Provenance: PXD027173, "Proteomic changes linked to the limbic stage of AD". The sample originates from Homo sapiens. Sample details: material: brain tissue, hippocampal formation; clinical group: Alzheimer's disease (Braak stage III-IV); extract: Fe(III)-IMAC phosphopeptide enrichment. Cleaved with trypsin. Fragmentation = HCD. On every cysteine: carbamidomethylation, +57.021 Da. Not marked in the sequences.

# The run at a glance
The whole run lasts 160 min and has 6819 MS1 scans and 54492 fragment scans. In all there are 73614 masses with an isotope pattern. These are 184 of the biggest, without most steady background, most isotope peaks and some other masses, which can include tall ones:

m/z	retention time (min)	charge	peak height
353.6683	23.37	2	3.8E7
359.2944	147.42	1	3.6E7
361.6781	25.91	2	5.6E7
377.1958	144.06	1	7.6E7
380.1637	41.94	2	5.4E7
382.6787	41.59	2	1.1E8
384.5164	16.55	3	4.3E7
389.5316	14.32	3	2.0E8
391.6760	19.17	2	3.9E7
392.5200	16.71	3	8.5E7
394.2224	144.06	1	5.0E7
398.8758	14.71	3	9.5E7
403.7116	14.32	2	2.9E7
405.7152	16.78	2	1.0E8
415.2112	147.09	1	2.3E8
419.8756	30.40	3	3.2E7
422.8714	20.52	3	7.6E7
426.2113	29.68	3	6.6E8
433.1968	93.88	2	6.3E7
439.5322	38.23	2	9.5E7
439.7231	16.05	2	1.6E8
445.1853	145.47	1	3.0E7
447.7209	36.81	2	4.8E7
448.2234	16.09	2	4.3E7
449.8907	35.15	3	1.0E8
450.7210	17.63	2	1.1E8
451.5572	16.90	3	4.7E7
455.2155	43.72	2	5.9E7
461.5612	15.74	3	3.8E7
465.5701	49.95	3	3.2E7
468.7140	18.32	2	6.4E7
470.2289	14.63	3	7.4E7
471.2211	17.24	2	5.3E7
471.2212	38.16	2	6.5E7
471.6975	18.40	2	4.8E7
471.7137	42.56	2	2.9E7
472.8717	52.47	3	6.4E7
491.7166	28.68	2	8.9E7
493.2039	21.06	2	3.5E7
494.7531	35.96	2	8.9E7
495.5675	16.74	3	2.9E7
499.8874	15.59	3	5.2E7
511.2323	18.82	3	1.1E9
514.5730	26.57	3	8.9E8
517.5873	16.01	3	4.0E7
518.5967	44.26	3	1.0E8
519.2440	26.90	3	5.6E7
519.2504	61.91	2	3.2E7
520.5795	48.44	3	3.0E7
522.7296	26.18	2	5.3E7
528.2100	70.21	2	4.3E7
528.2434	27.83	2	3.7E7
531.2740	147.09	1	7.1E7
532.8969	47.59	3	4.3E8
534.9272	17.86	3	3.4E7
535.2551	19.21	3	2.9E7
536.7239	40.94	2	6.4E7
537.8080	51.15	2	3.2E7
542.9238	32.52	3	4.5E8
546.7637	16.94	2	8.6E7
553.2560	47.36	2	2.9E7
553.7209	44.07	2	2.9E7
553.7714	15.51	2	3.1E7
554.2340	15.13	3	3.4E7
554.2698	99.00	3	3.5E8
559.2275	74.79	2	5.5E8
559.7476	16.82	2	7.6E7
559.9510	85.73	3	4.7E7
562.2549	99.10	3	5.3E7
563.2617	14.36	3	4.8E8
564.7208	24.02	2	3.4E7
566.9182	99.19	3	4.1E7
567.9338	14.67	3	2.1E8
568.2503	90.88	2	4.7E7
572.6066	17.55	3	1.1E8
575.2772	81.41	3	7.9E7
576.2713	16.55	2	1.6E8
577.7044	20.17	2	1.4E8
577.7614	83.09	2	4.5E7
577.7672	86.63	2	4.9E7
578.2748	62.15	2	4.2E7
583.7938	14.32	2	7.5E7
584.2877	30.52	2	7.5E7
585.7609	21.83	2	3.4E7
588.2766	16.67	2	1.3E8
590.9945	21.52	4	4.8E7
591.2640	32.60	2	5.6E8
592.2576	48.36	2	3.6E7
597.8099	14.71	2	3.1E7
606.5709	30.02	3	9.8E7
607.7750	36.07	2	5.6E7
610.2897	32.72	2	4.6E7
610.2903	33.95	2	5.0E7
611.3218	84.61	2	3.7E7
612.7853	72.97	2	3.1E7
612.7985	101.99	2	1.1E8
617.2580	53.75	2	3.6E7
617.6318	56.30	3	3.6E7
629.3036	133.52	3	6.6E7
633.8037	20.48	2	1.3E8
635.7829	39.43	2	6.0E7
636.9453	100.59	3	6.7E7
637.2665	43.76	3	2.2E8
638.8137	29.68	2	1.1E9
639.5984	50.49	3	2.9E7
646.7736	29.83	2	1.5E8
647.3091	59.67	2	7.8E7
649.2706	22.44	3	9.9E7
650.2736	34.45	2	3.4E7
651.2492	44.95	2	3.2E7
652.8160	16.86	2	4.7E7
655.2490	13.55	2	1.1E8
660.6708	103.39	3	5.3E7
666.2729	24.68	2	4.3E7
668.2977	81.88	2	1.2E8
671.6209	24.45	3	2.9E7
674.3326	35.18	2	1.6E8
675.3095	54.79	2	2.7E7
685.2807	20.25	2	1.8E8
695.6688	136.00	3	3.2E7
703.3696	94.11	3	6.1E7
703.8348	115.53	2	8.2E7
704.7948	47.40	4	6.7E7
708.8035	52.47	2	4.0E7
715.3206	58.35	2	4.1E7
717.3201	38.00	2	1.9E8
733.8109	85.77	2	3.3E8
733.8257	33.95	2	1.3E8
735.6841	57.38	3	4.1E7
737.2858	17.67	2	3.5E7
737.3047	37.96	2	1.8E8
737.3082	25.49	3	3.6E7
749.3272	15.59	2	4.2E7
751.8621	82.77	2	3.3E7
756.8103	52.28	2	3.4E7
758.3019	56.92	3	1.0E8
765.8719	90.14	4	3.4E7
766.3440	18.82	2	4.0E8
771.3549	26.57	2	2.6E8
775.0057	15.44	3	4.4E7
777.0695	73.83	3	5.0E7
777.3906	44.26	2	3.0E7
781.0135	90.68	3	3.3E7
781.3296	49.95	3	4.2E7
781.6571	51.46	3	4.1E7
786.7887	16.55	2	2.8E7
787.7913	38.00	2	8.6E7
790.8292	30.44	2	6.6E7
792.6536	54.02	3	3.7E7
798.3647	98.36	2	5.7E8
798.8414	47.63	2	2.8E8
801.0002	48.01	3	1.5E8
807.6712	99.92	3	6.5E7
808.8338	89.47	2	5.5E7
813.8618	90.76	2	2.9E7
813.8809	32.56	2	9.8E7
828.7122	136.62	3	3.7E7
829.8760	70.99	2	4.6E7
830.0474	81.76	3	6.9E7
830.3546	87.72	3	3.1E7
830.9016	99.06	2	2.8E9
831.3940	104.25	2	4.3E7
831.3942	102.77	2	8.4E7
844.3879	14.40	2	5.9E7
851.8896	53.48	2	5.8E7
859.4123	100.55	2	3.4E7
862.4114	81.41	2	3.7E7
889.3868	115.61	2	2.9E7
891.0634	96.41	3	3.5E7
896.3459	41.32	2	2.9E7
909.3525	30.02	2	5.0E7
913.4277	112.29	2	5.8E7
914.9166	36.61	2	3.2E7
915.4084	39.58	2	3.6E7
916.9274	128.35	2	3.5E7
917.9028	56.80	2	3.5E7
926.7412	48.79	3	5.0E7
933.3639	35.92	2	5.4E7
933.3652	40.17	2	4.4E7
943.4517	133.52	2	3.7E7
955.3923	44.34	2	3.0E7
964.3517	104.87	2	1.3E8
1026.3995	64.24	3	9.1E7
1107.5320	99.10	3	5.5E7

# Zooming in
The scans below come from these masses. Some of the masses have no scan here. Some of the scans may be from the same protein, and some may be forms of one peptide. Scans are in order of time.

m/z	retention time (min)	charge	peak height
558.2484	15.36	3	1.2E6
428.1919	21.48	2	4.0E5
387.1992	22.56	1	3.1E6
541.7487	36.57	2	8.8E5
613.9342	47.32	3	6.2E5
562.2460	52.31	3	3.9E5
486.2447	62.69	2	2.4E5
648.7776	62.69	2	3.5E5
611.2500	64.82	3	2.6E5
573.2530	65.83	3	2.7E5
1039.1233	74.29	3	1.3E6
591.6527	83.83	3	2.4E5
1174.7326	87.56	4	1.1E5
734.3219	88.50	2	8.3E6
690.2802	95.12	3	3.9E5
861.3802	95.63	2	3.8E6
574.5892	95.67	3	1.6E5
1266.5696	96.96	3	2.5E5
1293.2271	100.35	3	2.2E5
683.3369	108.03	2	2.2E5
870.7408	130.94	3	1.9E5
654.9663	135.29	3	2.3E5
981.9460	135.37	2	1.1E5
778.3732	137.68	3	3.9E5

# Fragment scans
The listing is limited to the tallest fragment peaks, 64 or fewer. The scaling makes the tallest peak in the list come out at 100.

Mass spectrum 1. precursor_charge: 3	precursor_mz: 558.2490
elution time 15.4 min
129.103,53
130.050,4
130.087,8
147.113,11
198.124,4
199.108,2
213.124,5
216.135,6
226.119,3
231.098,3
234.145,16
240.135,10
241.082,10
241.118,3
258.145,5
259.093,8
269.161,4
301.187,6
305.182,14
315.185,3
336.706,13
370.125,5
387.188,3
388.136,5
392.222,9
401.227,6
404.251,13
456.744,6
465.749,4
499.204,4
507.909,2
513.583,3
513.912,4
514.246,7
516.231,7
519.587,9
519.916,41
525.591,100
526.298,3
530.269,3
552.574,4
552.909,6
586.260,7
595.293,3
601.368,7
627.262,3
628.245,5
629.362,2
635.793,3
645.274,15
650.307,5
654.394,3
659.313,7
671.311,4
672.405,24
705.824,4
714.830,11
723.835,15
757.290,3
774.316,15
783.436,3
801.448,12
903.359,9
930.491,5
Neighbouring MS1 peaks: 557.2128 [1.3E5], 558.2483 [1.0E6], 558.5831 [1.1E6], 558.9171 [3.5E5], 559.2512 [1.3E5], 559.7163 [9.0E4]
Best hit: KEEEEEEAS[Phospho]KVASK (confident)
Ion assignments:
129.103	y1-H2O
130.087	y1-NH3
147.113	y1
216.135	y2-H2O
231.098	internal EE-CO
234.145	y2
240.135	b2-H2O
241.082	internal EE-H2O
241.118	b2-NH3
258.145	b2
259.093	internal EE
301.187	y6-H3PO4 2+
305.182	y3
336.706	y7-H3PO4 2+
370.125	internal EEE-H2O
387.188	b3
388.136	internal EEE
401.227	y8-H3PO4 2+
404.251	y4
465.749	y9-H3PO4 2+
499.204	b4-NH3
516.231	b4
525.591	precursor-H3PO4 3+
530.269	y10-H3PO4 2+
552.574	precursor-NH3 3+
552.909	precursor-NH3 3+ M+1
586.260	b10-H3PO4 2+
601.368	y6-H3PO4
627.262	b5-H2O
628.245	b5-NH3
635.793	b11-H3PO4 2+
645.274	b5
659.313	y12-H3PO4 2+
671.311	b12-H3PO4 2+
672.405	y7-H3PO4
714.830	b13-H3PO4 2+
723.835	y13-H3PO4 2+
757.290	b6-NH3
774.316	b6
801.448	y8-H3PO4
903.359	b7
930.491	y9-H3PO4

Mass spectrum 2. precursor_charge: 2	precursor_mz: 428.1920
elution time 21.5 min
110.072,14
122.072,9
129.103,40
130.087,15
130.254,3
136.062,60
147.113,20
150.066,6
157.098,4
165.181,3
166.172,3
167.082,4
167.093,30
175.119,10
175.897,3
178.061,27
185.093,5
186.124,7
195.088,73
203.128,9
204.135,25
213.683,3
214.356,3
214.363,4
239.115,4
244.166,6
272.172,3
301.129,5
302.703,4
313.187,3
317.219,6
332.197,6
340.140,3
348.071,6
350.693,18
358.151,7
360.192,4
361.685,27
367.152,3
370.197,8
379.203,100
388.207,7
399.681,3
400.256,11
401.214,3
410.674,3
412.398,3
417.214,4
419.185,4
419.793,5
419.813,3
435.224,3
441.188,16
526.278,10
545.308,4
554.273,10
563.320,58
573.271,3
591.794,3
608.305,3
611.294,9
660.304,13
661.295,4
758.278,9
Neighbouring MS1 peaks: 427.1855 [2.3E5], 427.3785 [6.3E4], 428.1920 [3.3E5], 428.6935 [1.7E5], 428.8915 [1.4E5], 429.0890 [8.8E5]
Best hit: GHYT[Phospho]IGK (confident)
Ion assignments:
110.072	H immonium
129.103	y1-H2O
130.087	y1-NH3
147.113	y1
167.093	a2
186.124	y2-H2O
195.088	b2
204.135	y2
301.129	internal HY
317.219	y3
340.140	b3-H2O
350.693	y6-H3PO4 2+
358.151	b3
379.203	precursor-H3PO4 2+
399.681	y6 2+
400.256	y4-H3PO4
419.185	precursor-H2O 2+
441.188	b4-H3PO4
554.273	b5-H3PO4
563.320	y5-H3PO4
611.294	b6-H3PO4
661.295	y5

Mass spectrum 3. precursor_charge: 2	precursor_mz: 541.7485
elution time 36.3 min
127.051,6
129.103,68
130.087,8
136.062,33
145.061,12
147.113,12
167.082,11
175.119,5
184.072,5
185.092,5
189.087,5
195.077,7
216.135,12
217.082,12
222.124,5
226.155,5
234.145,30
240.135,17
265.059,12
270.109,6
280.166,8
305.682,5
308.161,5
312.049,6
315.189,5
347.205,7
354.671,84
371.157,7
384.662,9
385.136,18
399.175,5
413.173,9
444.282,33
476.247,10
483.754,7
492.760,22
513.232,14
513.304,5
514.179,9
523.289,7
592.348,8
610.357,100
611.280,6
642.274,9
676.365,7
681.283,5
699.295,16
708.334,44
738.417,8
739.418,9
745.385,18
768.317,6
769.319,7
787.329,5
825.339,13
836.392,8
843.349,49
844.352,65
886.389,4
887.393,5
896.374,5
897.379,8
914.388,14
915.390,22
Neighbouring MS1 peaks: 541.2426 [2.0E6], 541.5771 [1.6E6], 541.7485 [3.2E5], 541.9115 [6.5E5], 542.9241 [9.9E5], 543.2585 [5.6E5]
Best hit: [Gln->pyro-Glu]-QKS[Phospho]SLEATR (probable)
Ion assignments:
175.119	y1
222.124	b2-H2O
240.135	b2
347.205	y3
476.247	y4
492.760	precursor-H3PO4 2+
676.365	y6
745.385	y7-H3PO4

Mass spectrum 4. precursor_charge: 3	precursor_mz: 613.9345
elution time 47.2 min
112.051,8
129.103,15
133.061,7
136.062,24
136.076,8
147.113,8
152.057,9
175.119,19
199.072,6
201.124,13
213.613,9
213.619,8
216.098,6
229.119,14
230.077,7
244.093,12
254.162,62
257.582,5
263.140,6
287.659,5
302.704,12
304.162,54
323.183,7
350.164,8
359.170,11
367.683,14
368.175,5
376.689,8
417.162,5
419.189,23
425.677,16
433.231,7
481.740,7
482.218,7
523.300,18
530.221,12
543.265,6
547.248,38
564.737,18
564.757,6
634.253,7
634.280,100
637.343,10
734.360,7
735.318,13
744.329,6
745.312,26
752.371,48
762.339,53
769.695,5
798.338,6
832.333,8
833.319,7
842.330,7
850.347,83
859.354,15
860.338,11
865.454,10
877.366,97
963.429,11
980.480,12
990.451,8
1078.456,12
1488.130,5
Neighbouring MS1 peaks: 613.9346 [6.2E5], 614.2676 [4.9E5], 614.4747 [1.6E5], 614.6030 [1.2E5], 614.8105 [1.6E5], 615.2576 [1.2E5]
Best hit: RPS[Phospho]SLNDLDQSQDER (possible); alternatively RPSS[Phospho]LNDLDQSQDER (possible)
The peaks do not settle the modification site.
Ion assignments for the leading candidate:
175.119	y1
201.124	internal SL
216.098	internal QS
229.119	internal DL
230.077	internal ND
244.093	internal DQ
254.162	b2
304.162	y2
323.183	b3-H3PO4
376.689	b7-H3PO4 2+
417.162	b7-NH3 2+
419.189	y3
425.677	b7 2+
433.231	b8-H3PO4 2+
482.218	b8 2+
523.300	b5-H3PO4
530.221	y4-NH3
547.248	y4
634.280	y5
637.343	b6-H3PO4
735.318	b6
744.329	y6-H2O
745.312	y6-NH3
752.371	b7-H3PO4
762.339	y6
832.333	b7-H2O
833.319	b7-NH3
850.347	b7
859.354	y7-H2O
860.338	y7-NH3
865.454	b8-H3PO4
877.366	y7
963.429	b8
980.480	b9-H3PO4
990.451	y8
1078.456	b9

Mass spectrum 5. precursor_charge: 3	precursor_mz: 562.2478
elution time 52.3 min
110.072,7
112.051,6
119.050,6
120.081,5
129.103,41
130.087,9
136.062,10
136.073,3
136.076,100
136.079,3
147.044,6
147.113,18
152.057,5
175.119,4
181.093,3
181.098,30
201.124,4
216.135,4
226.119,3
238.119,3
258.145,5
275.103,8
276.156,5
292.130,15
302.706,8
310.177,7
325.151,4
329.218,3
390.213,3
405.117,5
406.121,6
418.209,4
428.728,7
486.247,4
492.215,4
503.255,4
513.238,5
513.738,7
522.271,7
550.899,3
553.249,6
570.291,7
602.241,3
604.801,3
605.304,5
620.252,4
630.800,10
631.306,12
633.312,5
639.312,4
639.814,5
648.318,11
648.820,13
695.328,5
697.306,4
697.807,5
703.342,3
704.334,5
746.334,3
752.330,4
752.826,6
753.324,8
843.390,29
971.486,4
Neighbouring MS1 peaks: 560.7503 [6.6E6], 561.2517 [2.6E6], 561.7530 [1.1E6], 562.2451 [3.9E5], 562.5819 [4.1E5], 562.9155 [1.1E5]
Best hit: YQSS[Phospho]PAKPDSSFYK (probable)
Ion assignments:
120.081	F immonium
129.103	y1-H2O
130.087	y1-NH3
136.076	Y immonium
147.113	y1
275.103	b2-NH3
292.130	b2
310.177	y2
486.247	y8 2+
570.291	y10 2+
604.801	y11-H3PO4 2+
605.304	y11-H3PO4 2+ M+1
631.306	y5
648.318	y12-H3PO4 2+
648.820	y12-H3PO4 2+ M+1
697.306	y12 2+
697.807	y12 2+ M+1
746.334	y6
752.330	y13-H2O 2+
752.826	y13-NH3 2+
753.324	y13-NH3 2+ M+1
843.390	y7
971.486	y8

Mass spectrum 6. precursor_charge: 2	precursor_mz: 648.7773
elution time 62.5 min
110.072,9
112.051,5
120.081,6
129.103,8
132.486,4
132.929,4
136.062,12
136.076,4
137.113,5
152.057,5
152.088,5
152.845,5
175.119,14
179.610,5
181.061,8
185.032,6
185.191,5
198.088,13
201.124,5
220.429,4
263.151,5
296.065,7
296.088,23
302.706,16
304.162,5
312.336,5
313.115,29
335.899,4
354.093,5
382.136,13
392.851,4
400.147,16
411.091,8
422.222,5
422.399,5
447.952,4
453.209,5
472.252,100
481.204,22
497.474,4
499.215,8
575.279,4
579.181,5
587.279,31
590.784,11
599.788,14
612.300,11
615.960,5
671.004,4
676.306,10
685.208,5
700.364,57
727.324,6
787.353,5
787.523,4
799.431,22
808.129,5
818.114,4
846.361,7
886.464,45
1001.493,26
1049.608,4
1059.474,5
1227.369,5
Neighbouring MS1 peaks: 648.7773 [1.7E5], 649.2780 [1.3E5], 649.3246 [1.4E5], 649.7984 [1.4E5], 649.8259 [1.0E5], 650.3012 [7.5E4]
Best hit: S[Phospho]QDSVLDPAER (confident)
Ion assignments:
175.119	y1
198.088	b2-H3PO4
296.065	b2
304.162	y2
313.115	b3-H3PO4
400.147	b4-H3PO4
411.091	b3
472.252	y4
499.215	b5-H3PO4
579.181	b5-H2O
587.279	y5
599.788	precursor-H3PO4 2+
612.300	b6-H3PO4
700.364	y6
727.324	b7-H3PO4
799.431	y7
886.464	y8
1001.493	y9

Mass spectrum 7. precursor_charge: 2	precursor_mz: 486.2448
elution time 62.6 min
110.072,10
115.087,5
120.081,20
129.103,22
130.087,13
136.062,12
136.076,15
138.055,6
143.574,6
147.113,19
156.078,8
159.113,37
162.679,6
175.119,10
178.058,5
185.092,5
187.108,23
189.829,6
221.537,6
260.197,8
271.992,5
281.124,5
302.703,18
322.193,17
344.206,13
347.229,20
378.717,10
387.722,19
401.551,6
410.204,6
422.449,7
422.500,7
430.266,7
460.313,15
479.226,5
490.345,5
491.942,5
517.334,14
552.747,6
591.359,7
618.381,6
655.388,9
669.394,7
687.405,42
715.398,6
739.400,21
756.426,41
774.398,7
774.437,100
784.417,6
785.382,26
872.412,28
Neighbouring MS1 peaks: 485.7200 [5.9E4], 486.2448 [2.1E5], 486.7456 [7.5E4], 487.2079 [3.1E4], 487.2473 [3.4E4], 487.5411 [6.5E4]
Best hit: VSS[Phospho]TGLSLK (probable)
Ion assignments:
129.103	y1-H2O
130.087	y1-NH3
147.113	y1
159.113	a2
187.108	b2
260.197	y2
344.206	y7-H3PO4 2+
347.229	y3
387.722	y8-H3PO4 2+
460.313	y4
517.334	y5
618.381	y6
687.405	y7-H3PO4
774.437	y8-H3PO4
785.382	y7
872.412	y8

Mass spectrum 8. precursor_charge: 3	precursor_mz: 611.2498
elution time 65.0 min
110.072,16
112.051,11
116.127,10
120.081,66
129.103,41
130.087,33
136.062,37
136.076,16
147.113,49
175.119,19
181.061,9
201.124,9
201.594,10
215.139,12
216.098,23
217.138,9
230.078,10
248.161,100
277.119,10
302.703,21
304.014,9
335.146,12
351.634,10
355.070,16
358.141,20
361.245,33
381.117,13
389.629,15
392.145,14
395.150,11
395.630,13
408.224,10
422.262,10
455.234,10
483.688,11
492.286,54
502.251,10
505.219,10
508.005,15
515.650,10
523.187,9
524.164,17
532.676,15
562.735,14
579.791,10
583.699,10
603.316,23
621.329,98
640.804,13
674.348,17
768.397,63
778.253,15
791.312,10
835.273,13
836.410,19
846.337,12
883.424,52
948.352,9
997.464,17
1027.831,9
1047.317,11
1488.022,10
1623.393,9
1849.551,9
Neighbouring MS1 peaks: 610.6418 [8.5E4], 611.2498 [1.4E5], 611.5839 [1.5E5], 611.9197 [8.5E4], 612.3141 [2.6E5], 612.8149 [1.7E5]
Best hit: SQHSS[Phospho]GNGNDFEMITK (possible); alternatively SQHS[Phospho]SGNGNDFEMITK (unlikely); alternatively S[Phospho]QHSSGNGNDFEMITK (unlikely)
The peaks do not settle the modification site.
Ion assignments for the leading candidate:
110.072	H immonium
120.081	F immonium
129.103	y1-H2O
130.087	y1-NH3
147.113	y1
215.139	internal IT
216.098	b2
230.078	internal ND
248.161	y2
277.119	internal FE
335.146	b3-H2O
361.245	y3
381.117	b7-NH3 2+
389.629	b7 2+
392.145	internal DFE
483.688	b10-H3PO4 2+
492.286	y4
523.187	internal DFEM
524.164	b10-NH3 2+
532.676	b10 2+
603.316	y5-H2O
621.329	y5
768.397	y6
778.253	b7
835.273	b8
883.424	y7
997.464	y8
1047.317	b10-NH3

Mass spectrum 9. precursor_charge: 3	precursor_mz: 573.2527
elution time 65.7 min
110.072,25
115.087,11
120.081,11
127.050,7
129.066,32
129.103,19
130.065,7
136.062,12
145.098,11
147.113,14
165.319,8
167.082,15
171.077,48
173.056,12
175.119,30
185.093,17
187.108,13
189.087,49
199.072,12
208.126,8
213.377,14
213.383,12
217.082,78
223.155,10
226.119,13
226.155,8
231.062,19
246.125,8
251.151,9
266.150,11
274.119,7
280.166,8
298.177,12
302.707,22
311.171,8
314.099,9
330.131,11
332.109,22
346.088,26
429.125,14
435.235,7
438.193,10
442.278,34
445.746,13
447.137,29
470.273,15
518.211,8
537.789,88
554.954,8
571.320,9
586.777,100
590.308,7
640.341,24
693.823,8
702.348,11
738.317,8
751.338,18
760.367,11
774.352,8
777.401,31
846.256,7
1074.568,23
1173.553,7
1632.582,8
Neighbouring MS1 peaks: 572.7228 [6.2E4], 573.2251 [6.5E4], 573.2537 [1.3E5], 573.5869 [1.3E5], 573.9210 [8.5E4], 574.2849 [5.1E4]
Best hit: TDDDVPSLHS[Phospho]EPVAR (confident)
Ion assignments:
110.072	H immonium
167.082	internal PS-H2O
175.119	y1
185.093	internal PS
189.087	a2
199.072	b2-H2O
217.082	b2
223.155	internal LH-CO
231.062	internal DD
251.151	internal LH
280.166	internal PSL-H2O
298.177	internal PSL
314.099	b3-H2O
330.131	internal DDV
332.109	b3
346.088	internal DDD
429.125	b4-H2O
435.235	internal PSLH
438.193	y7 2+
442.278	y4
445.746	y8-H3PO4 2+
447.137	b4
537.789	y10-H3PO4 2+
571.320	y5
586.777	y10 2+
640.341	y6-H3PO4
693.823	y12 2+
702.348	y13-H3PO4 2+
738.317	y6
751.338	y13 2+
777.401	y7-H3PO4
1074.568	y10-H3PO4

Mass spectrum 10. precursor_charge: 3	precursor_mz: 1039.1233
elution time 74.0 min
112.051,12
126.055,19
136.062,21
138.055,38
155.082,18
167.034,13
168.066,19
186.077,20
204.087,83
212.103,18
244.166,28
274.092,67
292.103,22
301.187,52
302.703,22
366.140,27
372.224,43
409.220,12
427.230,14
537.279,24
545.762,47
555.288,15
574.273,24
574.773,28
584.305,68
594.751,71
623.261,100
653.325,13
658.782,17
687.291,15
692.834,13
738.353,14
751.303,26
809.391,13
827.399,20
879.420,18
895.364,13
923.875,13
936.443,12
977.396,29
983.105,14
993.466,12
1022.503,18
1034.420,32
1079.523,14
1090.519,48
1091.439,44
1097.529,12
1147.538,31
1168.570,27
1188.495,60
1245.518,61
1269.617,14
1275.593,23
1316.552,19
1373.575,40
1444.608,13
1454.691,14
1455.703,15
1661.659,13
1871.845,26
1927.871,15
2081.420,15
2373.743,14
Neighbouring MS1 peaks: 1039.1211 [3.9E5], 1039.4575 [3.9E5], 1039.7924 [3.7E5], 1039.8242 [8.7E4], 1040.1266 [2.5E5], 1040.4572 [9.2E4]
Best hit: GLGAGAGAGGSAGGVGATGGAGCAGAGPGGPES[Phospho]PDAGPK (confident)
Ion assignments:
155.082	internal GP
212.103	internal GPG
244.166	y2
301.187	y3
372.224	y4
409.220	b6-H2O
427.230	b6
537.279	b8-H2O
545.762	y12-H3PO4 2+
555.288	b8
574.273	y13-H3PO4 2+
574.773	y13-H3PO4 2+ M+1
584.305	y6
594.751	y12 2+
623.261	y13 2+
653.325	y7-H3PO4
658.782	y14 2+
687.291	y15 2+
738.353	b11-H2O
751.303	y7
809.391	b12-H2O
827.399	b12
879.420	y9-H3PO4
895.364	y20 2+
923.875	y21 2+
936.443	y10-H3PO4
977.396	y9
993.466	y11-H3PO4
1022.503	b15-H2O
1034.420	y10
1079.523	b16-H2O
1090.519	y12-H3PO4
1091.439	y11
1097.529	b16
1147.538	y13-H3PO4
1168.570	b17
1188.495	y12
1245.518	y13
1269.617	b18
1275.593	y15-H3PO4
1316.552	y14
1373.575	y15
1444.608	y16
1454.691	b21
1455.703	b21 M+1
1661.659	y18
1927.871	b27

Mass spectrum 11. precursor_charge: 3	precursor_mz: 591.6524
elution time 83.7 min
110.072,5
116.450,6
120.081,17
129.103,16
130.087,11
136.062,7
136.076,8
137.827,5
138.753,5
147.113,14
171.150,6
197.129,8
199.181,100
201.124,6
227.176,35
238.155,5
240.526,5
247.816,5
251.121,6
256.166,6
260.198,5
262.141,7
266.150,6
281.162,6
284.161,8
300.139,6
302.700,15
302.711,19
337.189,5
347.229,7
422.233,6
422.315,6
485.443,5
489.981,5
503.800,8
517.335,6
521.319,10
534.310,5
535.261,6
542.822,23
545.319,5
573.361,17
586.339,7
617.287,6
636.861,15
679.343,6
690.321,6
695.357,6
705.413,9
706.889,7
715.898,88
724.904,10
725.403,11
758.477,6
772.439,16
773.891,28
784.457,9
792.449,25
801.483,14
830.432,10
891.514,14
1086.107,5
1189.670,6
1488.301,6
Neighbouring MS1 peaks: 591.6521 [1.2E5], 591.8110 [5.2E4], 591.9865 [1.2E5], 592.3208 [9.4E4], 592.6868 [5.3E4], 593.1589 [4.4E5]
Best hit: ILSATTS[Phospho]KVSSTGLSLK (possible); alternatively ILSATT[Phospho]SKVSSTGLSLK (unlikely); alternatively ILSAT[Phospho]TSKVSSTGLSLK (unlikely); alternatively ILS[Phospho]ATTSKVSSTGLSLK (unlikely)
The peaks do not settle the modification site.
Ion assignments for the leading candidate:
129.103	y1-H2O
130.087	y1-NH3
147.113	y1
199.181	a2
227.176	b2
260.198	y2
347.229	y3
517.335	y5
705.413	y7
724.904	y15-H3PO4 2+
725.403	y15-H3PO4 2+ M+1
773.891	y15 2+
784.457	b8-H3PO4
792.449	y8
830.432	y16 2+
891.514	y9
1189.670	y12-H3PO4

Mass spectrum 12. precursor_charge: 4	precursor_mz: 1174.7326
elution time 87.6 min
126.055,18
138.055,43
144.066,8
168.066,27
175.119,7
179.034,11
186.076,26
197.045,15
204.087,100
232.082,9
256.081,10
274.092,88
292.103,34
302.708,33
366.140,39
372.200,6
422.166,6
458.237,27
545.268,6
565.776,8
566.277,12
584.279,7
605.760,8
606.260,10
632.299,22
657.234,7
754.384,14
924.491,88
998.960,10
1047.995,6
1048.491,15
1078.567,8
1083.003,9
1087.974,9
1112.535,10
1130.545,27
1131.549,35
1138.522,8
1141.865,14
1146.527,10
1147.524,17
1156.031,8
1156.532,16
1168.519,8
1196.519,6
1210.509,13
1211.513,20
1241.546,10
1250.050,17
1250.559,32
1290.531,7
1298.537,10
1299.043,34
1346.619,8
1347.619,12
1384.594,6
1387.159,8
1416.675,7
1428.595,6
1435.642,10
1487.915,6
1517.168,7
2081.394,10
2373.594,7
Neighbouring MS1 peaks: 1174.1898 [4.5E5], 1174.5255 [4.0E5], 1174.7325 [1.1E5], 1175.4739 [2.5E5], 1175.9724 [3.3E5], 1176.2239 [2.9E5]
Best hit: no peptide assigned

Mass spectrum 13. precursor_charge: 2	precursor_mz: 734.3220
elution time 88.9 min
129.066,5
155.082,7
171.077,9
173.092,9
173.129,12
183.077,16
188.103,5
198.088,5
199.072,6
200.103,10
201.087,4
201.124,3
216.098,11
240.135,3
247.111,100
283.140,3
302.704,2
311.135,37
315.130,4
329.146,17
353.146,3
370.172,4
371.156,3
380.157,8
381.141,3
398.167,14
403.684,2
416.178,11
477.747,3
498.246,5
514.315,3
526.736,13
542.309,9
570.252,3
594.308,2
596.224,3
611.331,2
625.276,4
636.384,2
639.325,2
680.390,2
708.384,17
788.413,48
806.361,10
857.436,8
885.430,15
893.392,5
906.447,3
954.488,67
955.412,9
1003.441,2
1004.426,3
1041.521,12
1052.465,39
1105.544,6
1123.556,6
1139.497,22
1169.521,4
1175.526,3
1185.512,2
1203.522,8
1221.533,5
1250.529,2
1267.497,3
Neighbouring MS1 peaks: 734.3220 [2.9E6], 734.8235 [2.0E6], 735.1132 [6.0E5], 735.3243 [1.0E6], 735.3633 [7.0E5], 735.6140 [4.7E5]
Best hit: unidentified

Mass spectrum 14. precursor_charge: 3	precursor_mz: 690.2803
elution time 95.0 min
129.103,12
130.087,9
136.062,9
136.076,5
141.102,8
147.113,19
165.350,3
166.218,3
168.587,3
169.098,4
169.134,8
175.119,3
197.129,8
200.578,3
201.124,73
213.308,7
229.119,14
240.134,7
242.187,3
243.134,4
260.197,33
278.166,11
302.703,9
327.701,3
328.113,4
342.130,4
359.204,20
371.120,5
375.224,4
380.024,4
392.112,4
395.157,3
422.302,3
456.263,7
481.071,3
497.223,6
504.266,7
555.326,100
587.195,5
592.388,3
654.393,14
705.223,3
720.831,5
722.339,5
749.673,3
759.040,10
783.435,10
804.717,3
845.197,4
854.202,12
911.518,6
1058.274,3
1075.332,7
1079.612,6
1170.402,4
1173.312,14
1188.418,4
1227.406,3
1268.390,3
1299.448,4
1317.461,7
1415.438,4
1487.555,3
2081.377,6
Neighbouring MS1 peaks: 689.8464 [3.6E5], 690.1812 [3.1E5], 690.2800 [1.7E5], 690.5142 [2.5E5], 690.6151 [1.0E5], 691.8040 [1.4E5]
Best hit: GDSES[Phospho]EEDEDLEVPVPSR (possible); alternatively GDS[Phospho]ESEEDEDLEVPVPSR (possible)
The peaks do not settle the modification site.
Ion assignments for the leading candidate:
175.119	y1
278.166	y5 2+
327.701	y6 2+
359.204	y3
371.120	b4-H2O
555.326	y5
587.195	b6-H3PO4
654.393	y6
783.435	y7
1075.332	b10-H3PO4
1173.312	b10
1188.418	b11-H3PO4
1268.390	b11-H2O
1317.461	b12-H3PO4
1415.438	b12

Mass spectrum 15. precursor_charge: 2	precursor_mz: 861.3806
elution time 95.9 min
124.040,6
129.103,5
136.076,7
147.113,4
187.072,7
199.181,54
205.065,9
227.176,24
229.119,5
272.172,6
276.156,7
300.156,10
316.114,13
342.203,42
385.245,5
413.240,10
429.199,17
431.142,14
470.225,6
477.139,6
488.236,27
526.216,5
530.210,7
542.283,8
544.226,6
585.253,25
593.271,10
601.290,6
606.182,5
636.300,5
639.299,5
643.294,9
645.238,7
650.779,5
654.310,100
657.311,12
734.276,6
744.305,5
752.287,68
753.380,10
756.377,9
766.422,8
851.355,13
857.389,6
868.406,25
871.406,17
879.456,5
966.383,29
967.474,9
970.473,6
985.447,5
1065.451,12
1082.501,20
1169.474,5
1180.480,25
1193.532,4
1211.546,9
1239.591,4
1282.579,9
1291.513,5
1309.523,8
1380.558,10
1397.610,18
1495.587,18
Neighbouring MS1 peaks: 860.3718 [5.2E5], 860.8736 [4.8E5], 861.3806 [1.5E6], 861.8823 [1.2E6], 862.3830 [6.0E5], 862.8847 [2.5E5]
Best hit: LLDAEDVDVPS[Phospho]PDEK (confident)
Ion assignments:
129.103	y1-H2O
147.113	y1
187.072	internal DA
199.181	a2
227.176	b2
229.119	internal LD
276.156	y2
300.156	internal LDA
316.114	internal DAE
342.203	b3
385.245	a4
413.240	b4
429.199	internal LDAE
431.142	internal DAED
470.225	y4-H2O
477.139	internal PS[Phospho]PD
488.236	y4
542.283	b5
606.182	internal PS[Phospho]PDE
639.299	b6-H2O
654.310	y6-H3PO4
657.311	b6
734.276	y6-H2O
752.287	y6
753.380	y7-H3PO4
756.377	b7
851.355	y7
868.406	y8-H3PO4
871.406	b8
966.383	y8
967.474	y9-H3PO4
970.473	b9
1065.451	y9
1082.501	y10-H3PO4
1180.480	y10
1211.546	y11-H3PO4
1282.579	y12-H3PO4
1291.513	y11-H2O
1309.523	y11
1380.558	y12
1397.610	y13-H3PO4
1495.587	y13

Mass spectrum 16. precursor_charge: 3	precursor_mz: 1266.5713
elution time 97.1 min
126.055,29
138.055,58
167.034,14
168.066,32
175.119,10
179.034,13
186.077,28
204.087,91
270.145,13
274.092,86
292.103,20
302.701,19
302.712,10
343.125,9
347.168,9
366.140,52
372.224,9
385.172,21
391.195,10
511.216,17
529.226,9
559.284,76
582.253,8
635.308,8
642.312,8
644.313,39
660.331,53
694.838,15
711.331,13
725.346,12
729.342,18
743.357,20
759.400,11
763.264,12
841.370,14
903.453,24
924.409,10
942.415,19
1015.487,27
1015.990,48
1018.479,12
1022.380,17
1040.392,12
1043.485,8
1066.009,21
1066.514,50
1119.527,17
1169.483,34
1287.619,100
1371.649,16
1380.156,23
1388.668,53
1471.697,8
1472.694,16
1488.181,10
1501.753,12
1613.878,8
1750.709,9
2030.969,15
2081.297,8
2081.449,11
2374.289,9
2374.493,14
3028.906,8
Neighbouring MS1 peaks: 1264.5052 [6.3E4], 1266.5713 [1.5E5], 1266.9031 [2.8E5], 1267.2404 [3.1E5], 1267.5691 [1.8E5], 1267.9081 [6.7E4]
Best hit: SAT[Phospho]PATDGSATPATDGSVTPATDGSITPATDGSVTPATDR (possible); alternatively S[Phospho]ATPATDGSATPATDGSVTPATDGSITPATDGSVTPATDR (unlikely); alternatively SATPAT[Phospho]DGSATPATDGSVTPATDGSITPATDGSVTPATDR (unlikely)
The peaks do not settle the modification site.
Ion assignments for the leading candidate:
175.119	y1
270.145	internal PAT
385.172	internal PATD
391.195	y3
529.226	internal PATDGS
559.284	y5
635.308	y13-H2O 2+
644.313	y13 2+
660.331	y6
694.838	y14 2+
759.400	y7
763.264	b8-H2O
841.370	b10-H3PO4
903.453	y9
942.415	b11-H3PO4
1015.487	y21 2+
1015.990	y21 2+ M+1
1018.479	y10
1022.380	b11-H2O
1040.392	b11
1066.009	y22 2+
1066.514	y22 2+ M+1
1119.527	y11
1287.619	y13
1371.649	y14-NH3
1388.668	y14
1501.753	y15
1750.709	b19-H2O

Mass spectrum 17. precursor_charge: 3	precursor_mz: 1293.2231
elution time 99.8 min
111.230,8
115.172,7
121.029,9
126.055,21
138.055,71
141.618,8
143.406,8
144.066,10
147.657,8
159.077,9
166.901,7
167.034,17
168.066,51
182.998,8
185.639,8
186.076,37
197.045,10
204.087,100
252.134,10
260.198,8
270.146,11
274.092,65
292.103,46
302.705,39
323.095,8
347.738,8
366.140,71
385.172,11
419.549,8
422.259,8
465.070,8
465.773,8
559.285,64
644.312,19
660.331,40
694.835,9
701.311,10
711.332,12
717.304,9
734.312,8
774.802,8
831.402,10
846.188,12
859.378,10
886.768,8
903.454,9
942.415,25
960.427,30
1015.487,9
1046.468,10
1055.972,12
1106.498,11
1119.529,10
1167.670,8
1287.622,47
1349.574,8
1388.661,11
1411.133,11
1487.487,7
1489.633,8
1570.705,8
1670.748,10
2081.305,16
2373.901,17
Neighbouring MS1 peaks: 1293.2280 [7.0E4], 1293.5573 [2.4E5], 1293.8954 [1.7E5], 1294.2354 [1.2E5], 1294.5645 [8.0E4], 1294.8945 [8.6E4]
Best hit: SATPATDGSATPATDGS[Phospho]VT[Phospho]PATDGSITPATDGSVTPATDR (unlikely); alternatively SATPATDGSATPATDGSVT[Phospho]PATDGS[Phospho]ITPATDGSVTPATDR (unlikely); alternatively SATPATDGSATPAT[Phospho]DGSVT[Phospho]PATDGSITPATDGSVTPATDR (unlikely); alternatively SATPATDGSATPATDGSVTPAT[Phospho]DGS[Phospho]ITPATDGSVTPATDR (unlikely)
The peaks do not settle the modification site.
Ion assignments for the leading candidate:
159.077	b2
252.134	internal ATP-H2O
270.146	internal ATP
385.172	internal PATD
559.285	y5
644.312	y13 2+
660.331	y6
694.835	y14 2+
701.311	b8
859.378	b10
903.454	y9
942.415	b11-H2O
960.427	b11
1015.487	y21 2+
1119.529	y11
1287.622	y13
1388.661	y14

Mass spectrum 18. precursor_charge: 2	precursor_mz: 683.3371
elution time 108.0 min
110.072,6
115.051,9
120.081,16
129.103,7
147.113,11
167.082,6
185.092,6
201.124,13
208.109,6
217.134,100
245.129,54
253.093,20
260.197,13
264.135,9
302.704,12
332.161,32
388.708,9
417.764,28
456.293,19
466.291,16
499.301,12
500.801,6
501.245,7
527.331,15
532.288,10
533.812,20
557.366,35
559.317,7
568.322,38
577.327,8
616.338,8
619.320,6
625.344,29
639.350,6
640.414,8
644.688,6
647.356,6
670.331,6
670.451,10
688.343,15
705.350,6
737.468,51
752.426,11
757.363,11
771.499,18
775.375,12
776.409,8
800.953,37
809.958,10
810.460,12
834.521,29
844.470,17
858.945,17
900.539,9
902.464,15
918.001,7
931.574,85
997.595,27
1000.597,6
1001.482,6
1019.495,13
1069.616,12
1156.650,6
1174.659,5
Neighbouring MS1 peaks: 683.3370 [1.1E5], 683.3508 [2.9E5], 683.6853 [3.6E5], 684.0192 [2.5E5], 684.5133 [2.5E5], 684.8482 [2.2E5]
Best hit: GGSS[Phospho]PETLPSLLK (probable)
Ion assignments:
115.051	b2
129.103	y1-H2O
147.113	y1
260.197	y2
499.301	y9 2+
533.812	y10-H3PO4 2+
557.366	y5
577.327	y11-H3PO4 2+
670.451	y6
771.499	y7
900.539	y8
997.595	y9

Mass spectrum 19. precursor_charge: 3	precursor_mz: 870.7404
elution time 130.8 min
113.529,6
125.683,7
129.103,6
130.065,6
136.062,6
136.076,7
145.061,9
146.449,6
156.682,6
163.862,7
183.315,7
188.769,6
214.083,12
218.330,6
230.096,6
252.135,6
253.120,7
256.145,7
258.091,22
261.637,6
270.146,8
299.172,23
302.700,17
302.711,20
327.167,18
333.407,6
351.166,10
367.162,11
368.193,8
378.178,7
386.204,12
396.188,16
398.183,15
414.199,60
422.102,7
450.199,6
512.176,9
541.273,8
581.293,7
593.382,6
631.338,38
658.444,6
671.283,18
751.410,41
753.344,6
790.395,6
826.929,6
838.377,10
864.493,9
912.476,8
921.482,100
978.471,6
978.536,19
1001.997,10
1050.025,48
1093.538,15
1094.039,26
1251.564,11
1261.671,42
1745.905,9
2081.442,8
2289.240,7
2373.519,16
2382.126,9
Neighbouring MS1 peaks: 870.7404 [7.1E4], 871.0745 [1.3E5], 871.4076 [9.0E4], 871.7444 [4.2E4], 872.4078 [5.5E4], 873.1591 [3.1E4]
Best hit: SGS[Phospho]LSPCPPGDTLPWNLPLHEQK (likely); alternatively S[Phospho]GSLSPCPPGDTLPWNLPLHEQK (unlikely)
The peaks do not settle the modification site.
Ion assignments for the leading candidate:
129.103	y1-H2O
145.061	b2
214.083	b3-H3PO4
230.096	internal PC-CO
252.135	internal PPG
258.091	internal PC
327.167	b4-H3PO4
367.162	internal PPGD
386.204	y3-H2O
398.183	internal PWN
414.199	b5-H3PO4
512.176	b5
541.273	y4
581.293	internal PPGDTL
631.338	y10 2+
671.283	b7-H3PO4
751.410	y6
864.493	y7
912.476	y16-H2O 2+
921.482	y16 2+
978.536	y8
1050.025	y18 2+
1093.538	y19 2+
1094.039	y19 2+ M+1
1251.564	b13-H3PO4
1261.671	y10

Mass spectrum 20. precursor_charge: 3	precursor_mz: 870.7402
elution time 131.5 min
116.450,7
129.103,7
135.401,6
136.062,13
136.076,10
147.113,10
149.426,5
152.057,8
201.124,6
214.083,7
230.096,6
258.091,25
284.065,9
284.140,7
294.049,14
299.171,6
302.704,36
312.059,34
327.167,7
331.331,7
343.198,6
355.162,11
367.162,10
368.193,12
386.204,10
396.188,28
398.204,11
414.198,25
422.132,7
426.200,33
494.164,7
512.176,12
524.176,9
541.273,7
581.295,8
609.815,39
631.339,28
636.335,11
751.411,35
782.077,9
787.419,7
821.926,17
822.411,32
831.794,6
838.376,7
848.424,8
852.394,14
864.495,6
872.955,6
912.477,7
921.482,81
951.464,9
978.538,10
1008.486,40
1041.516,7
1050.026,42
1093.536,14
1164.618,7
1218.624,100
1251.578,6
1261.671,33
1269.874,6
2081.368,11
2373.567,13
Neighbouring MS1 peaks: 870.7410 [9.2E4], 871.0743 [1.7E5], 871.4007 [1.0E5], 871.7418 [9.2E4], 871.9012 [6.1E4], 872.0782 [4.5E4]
Best hit: S[Phospho]GSLSPCPPGDTLPWNLPLHEQK (likely); alternatively SGS[Phospho]LSPCPPGDTLPWNLPLHEQK (unlikely)
The peaks do not settle the modification site.
Ion assignments for the leading candidate:
129.103	y1-H2O
147.113	y1
201.124	internal SL
214.083	b3-H3PO4
230.096	internal PC-CO
258.091	internal PC
284.065	a3
284.140	internal PW
294.049	b3-H2O
312.059	b3
327.167	b4-H3PO4
367.162	internal PPGD
386.204	y3-H2O
414.198	b5-H3PO4
494.164	b5-H2O
512.176	b5
541.273	y4
581.295	internal PPGDTL
631.339	y10 2+
751.411	y6
864.495	y7
872.955	y15 2+
912.477	y16-H2O 2+
921.482	y16 2+
978.538	y8
1041.516	y18-NH3 2+
1050.026	y18 2+
1093.536	y19 2+
1164.618	y9
1251.578	b13-H3PO4
1261.671	y10

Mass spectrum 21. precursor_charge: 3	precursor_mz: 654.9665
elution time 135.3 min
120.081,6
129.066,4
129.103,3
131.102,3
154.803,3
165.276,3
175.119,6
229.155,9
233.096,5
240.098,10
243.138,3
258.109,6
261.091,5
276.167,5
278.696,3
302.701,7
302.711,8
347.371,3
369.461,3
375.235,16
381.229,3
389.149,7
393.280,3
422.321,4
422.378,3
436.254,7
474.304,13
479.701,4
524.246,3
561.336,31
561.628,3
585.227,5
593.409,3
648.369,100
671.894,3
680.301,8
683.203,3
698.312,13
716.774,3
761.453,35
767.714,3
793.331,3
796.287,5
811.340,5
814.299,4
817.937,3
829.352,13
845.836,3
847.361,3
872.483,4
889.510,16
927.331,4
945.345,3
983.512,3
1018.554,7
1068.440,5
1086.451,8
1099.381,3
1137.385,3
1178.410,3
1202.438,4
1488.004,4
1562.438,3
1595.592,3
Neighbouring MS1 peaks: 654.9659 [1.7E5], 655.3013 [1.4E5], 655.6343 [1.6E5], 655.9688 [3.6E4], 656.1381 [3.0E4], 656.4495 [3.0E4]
Best hit: SSSS[Phospho]QGSLMEQISSVVTR (unlikely); alternatively SSS[Phospho]SQGSLMEQISSVVTR (unlikely); alternatively SS[Phospho]SSQGSLMEQISSVVTR (unlikely); alternatively S[Phospho]SSSQGSLMEQISSVVTR (unlikely)
The peaks do not settle the modification site.
Ion assignments for the leading candidate:
175.119	y1
233.096	internal ME-CO
240.098	internal EQ-H2O
258.109	internal EQ
261.091	internal ME
276.167	y2
375.235	y3
381.229	y7 2+
389.149	internal MEQ
436.254	y8-H2O 2+
474.304	y4
561.336	y5
648.369	y6
683.203	b7-H2O
761.453	y7
796.287	b8-H2O
814.299	b8
847.361	b9-H3PO4
872.483	y8-NH3
889.510	y8
927.331	b9-H2O
945.345	b9
1018.554	y9
1202.438	b11

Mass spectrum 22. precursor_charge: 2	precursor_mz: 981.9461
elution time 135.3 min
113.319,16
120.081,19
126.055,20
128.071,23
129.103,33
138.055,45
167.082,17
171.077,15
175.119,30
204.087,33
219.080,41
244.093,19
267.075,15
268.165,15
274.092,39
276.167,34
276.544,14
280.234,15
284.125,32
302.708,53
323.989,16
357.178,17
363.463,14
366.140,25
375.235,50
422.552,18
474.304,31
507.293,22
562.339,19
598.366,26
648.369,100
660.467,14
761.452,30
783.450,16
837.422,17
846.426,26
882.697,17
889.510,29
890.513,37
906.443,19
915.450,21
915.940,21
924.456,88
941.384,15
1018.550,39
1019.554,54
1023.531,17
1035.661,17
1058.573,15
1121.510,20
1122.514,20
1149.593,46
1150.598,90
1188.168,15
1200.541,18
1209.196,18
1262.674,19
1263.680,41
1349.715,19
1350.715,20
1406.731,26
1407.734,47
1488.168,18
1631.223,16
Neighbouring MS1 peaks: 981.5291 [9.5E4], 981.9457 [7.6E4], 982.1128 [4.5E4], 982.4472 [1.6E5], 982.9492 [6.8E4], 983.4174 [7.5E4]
Best hit: S[Phospho]SSSQGSLMEQISSVVTR (unlikely); alternatively SSSS[Phospho]QGSLMEQISSVVTR (unlikely); alternatively SSS[Phospho]SQGSLMEQISSVVTR (unlikely); alternatively SS[Phospho]SSQGSLMEQISSVVTR (unlikely)
The peaks do not settle the modification site.
Ion assignments for the leading candidate:
175.119	y1
244.093	b3-H3PO4
276.167	y2
375.235	y3
474.304	y4
648.369	y6
761.452	y7
889.510	y8
1018.550	y9
1149.593	y10
1262.674	y11
1349.715	y12
1350.715	y12 M+1
1406.731	y13

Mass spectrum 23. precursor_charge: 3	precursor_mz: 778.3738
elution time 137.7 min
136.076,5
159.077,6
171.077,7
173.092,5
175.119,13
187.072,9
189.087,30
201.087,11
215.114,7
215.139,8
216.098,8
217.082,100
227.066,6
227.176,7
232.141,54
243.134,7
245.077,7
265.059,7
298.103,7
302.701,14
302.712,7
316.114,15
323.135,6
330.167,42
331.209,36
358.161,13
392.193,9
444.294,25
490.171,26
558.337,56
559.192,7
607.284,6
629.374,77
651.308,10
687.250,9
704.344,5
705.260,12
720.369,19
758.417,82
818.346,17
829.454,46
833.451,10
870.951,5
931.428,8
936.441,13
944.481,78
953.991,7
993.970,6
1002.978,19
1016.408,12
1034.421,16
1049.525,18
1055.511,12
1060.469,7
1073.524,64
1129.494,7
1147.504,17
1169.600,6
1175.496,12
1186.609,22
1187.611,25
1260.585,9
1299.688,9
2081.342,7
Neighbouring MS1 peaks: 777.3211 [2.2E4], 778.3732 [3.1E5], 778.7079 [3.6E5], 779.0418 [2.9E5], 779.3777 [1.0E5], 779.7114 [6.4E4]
Best hit: SEIPS[Phospho]PQSQLLEDAEANLVGR (probable); alternatively SEIPSPQS[Phospho]QLLEDAEANLVGR (unlikely)
The peaks do not settle the modification site.
Ion assignments for the leading candidate:
159.077	internal DA-CO
173.092	internal AE-CO
175.119	y1
187.072	internal DA
189.087	a2
201.087	internal AE
215.114	y2-NH3
215.139	internal EI-CO
216.098	internal QS
217.082	b2
227.066	internal ED-H2O
227.176	internal LL
232.141	y2
243.134	internal EI
245.077	internal ED
265.059	internal PS[Phospho]
298.103	internal EDA-H2O
316.114	internal EDA
330.167	b3
331.209	y3
358.161	internal LED
444.294	y4
490.171	internal PS[Phospho]PQ
558.337	y5
629.374	y6
705.260	internal PS[Phospho]PQSQ
758.417	y7
829.454	y8
936.441	b9-H3PO4
944.481	y9
993.970	y18-NH3 2+
1016.408	b9-H2O
1034.421	b9
1049.525	b10-H3PO4
1055.511	y10-H2O
1073.524	y10
1129.494	b10-H2O
1147.504	b10
1186.609	y11
1187.611	y11 M+1
1260.585	b11
1299.688	y12

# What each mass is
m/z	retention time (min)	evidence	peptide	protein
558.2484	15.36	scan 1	KEEEEEEAS[Phospho]KVASK	INA
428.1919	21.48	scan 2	GHYT[Phospho]IGK	TUBA1A (or a close relative)
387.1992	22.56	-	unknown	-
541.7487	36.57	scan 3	[Gln->pyro-Glu]-QKS[Phospho]SLEATR	MACF1
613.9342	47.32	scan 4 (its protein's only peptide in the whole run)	RPS[Phospho]SLNDLDQSQDER (site uncertain)	JAKMIP3 (rests on one peptide)
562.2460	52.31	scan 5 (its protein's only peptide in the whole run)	YQSS[Phospho]PAKPDSSFYK	SLC4A1 (rests on one peptide)
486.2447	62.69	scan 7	VSS[Phospho]TGLSLK	INA
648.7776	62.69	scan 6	S[Phospho]QDSVLDPAER	MACF1
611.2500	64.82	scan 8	SQHSS[Phospho]GNGNDFEMITK (site uncertain)	SEC62
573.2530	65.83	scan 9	TDDDVPSLHS[Phospho]EPVAR	GRM5
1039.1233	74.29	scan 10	GLGAGAGAGGSAGGVGATGGAGCAGAGPGGPES[Phospho]PDAGPK	GRM5
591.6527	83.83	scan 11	ILSATTS[Phospho]KVSSTGLSLK (site uncertain)	INA
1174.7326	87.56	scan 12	unknown	-
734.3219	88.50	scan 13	unknown	-
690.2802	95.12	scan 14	GDSES[Phospho]EEDEDLEVPVPSR (site uncertain)	PRKAR2A
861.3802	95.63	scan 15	LLDAEDVDVPS[Phospho]PDEK	MACF1
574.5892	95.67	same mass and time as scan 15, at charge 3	LLDAEDVDVPS[Phospho]PDEK	MACF1
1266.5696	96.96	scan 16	SAT[Phospho]PATDGSATPATDGSVTPATDGSITPATDGSVTPATDR (site uncertain)	CAMKV
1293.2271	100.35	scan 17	SATPATDGSATPATDGS[Phospho]VT[Phospho]PATDGSITPATDGSVTPATDR (only a guess)	CAMKV, if the peptide is right
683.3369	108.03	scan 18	GGSS[Phospho]PETLPSLLK	MACF1
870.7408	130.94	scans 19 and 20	S[Phospho]GSLSPCPPGDTLPWNLPLHEQK (site uncertain)	MACF1
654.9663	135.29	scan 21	SSSS[Phospho]QGSLMEQISSVVTR (site uncertain)	GRM5
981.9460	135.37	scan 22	S[Phospho]SSSQGSLMEQISSVVTR (site uncertain)	GRM5
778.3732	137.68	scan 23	SEIPS[Phospho]PQSQLLEDAEANLVGR (site uncertain)	PPP1R9A

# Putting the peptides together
- Scans 1, 7 and 11: 3 peptides of Alpha-internexin (INA, Q16352). These scans cover residues 431-461 of its 499 residues.
- Scans 3, 6, 15, 18, 19 and 20: 5 peptides of Microtubule-actin cross-linking factor 1, isoforms 1/2/3/4/5 (MACF1, Q9UPN3). These scans cover residues 31-53, 57-67, 270-284, 3911-3923 and 4165-4173 of its 7388 residues.
- Scans 9, 10, 21 and 22: 3 peptides of Metabotropic glutamate receptor 5 (GRM5, P41594). These scans cover residues 960-998 and 1035-1067 of its 1212 residues.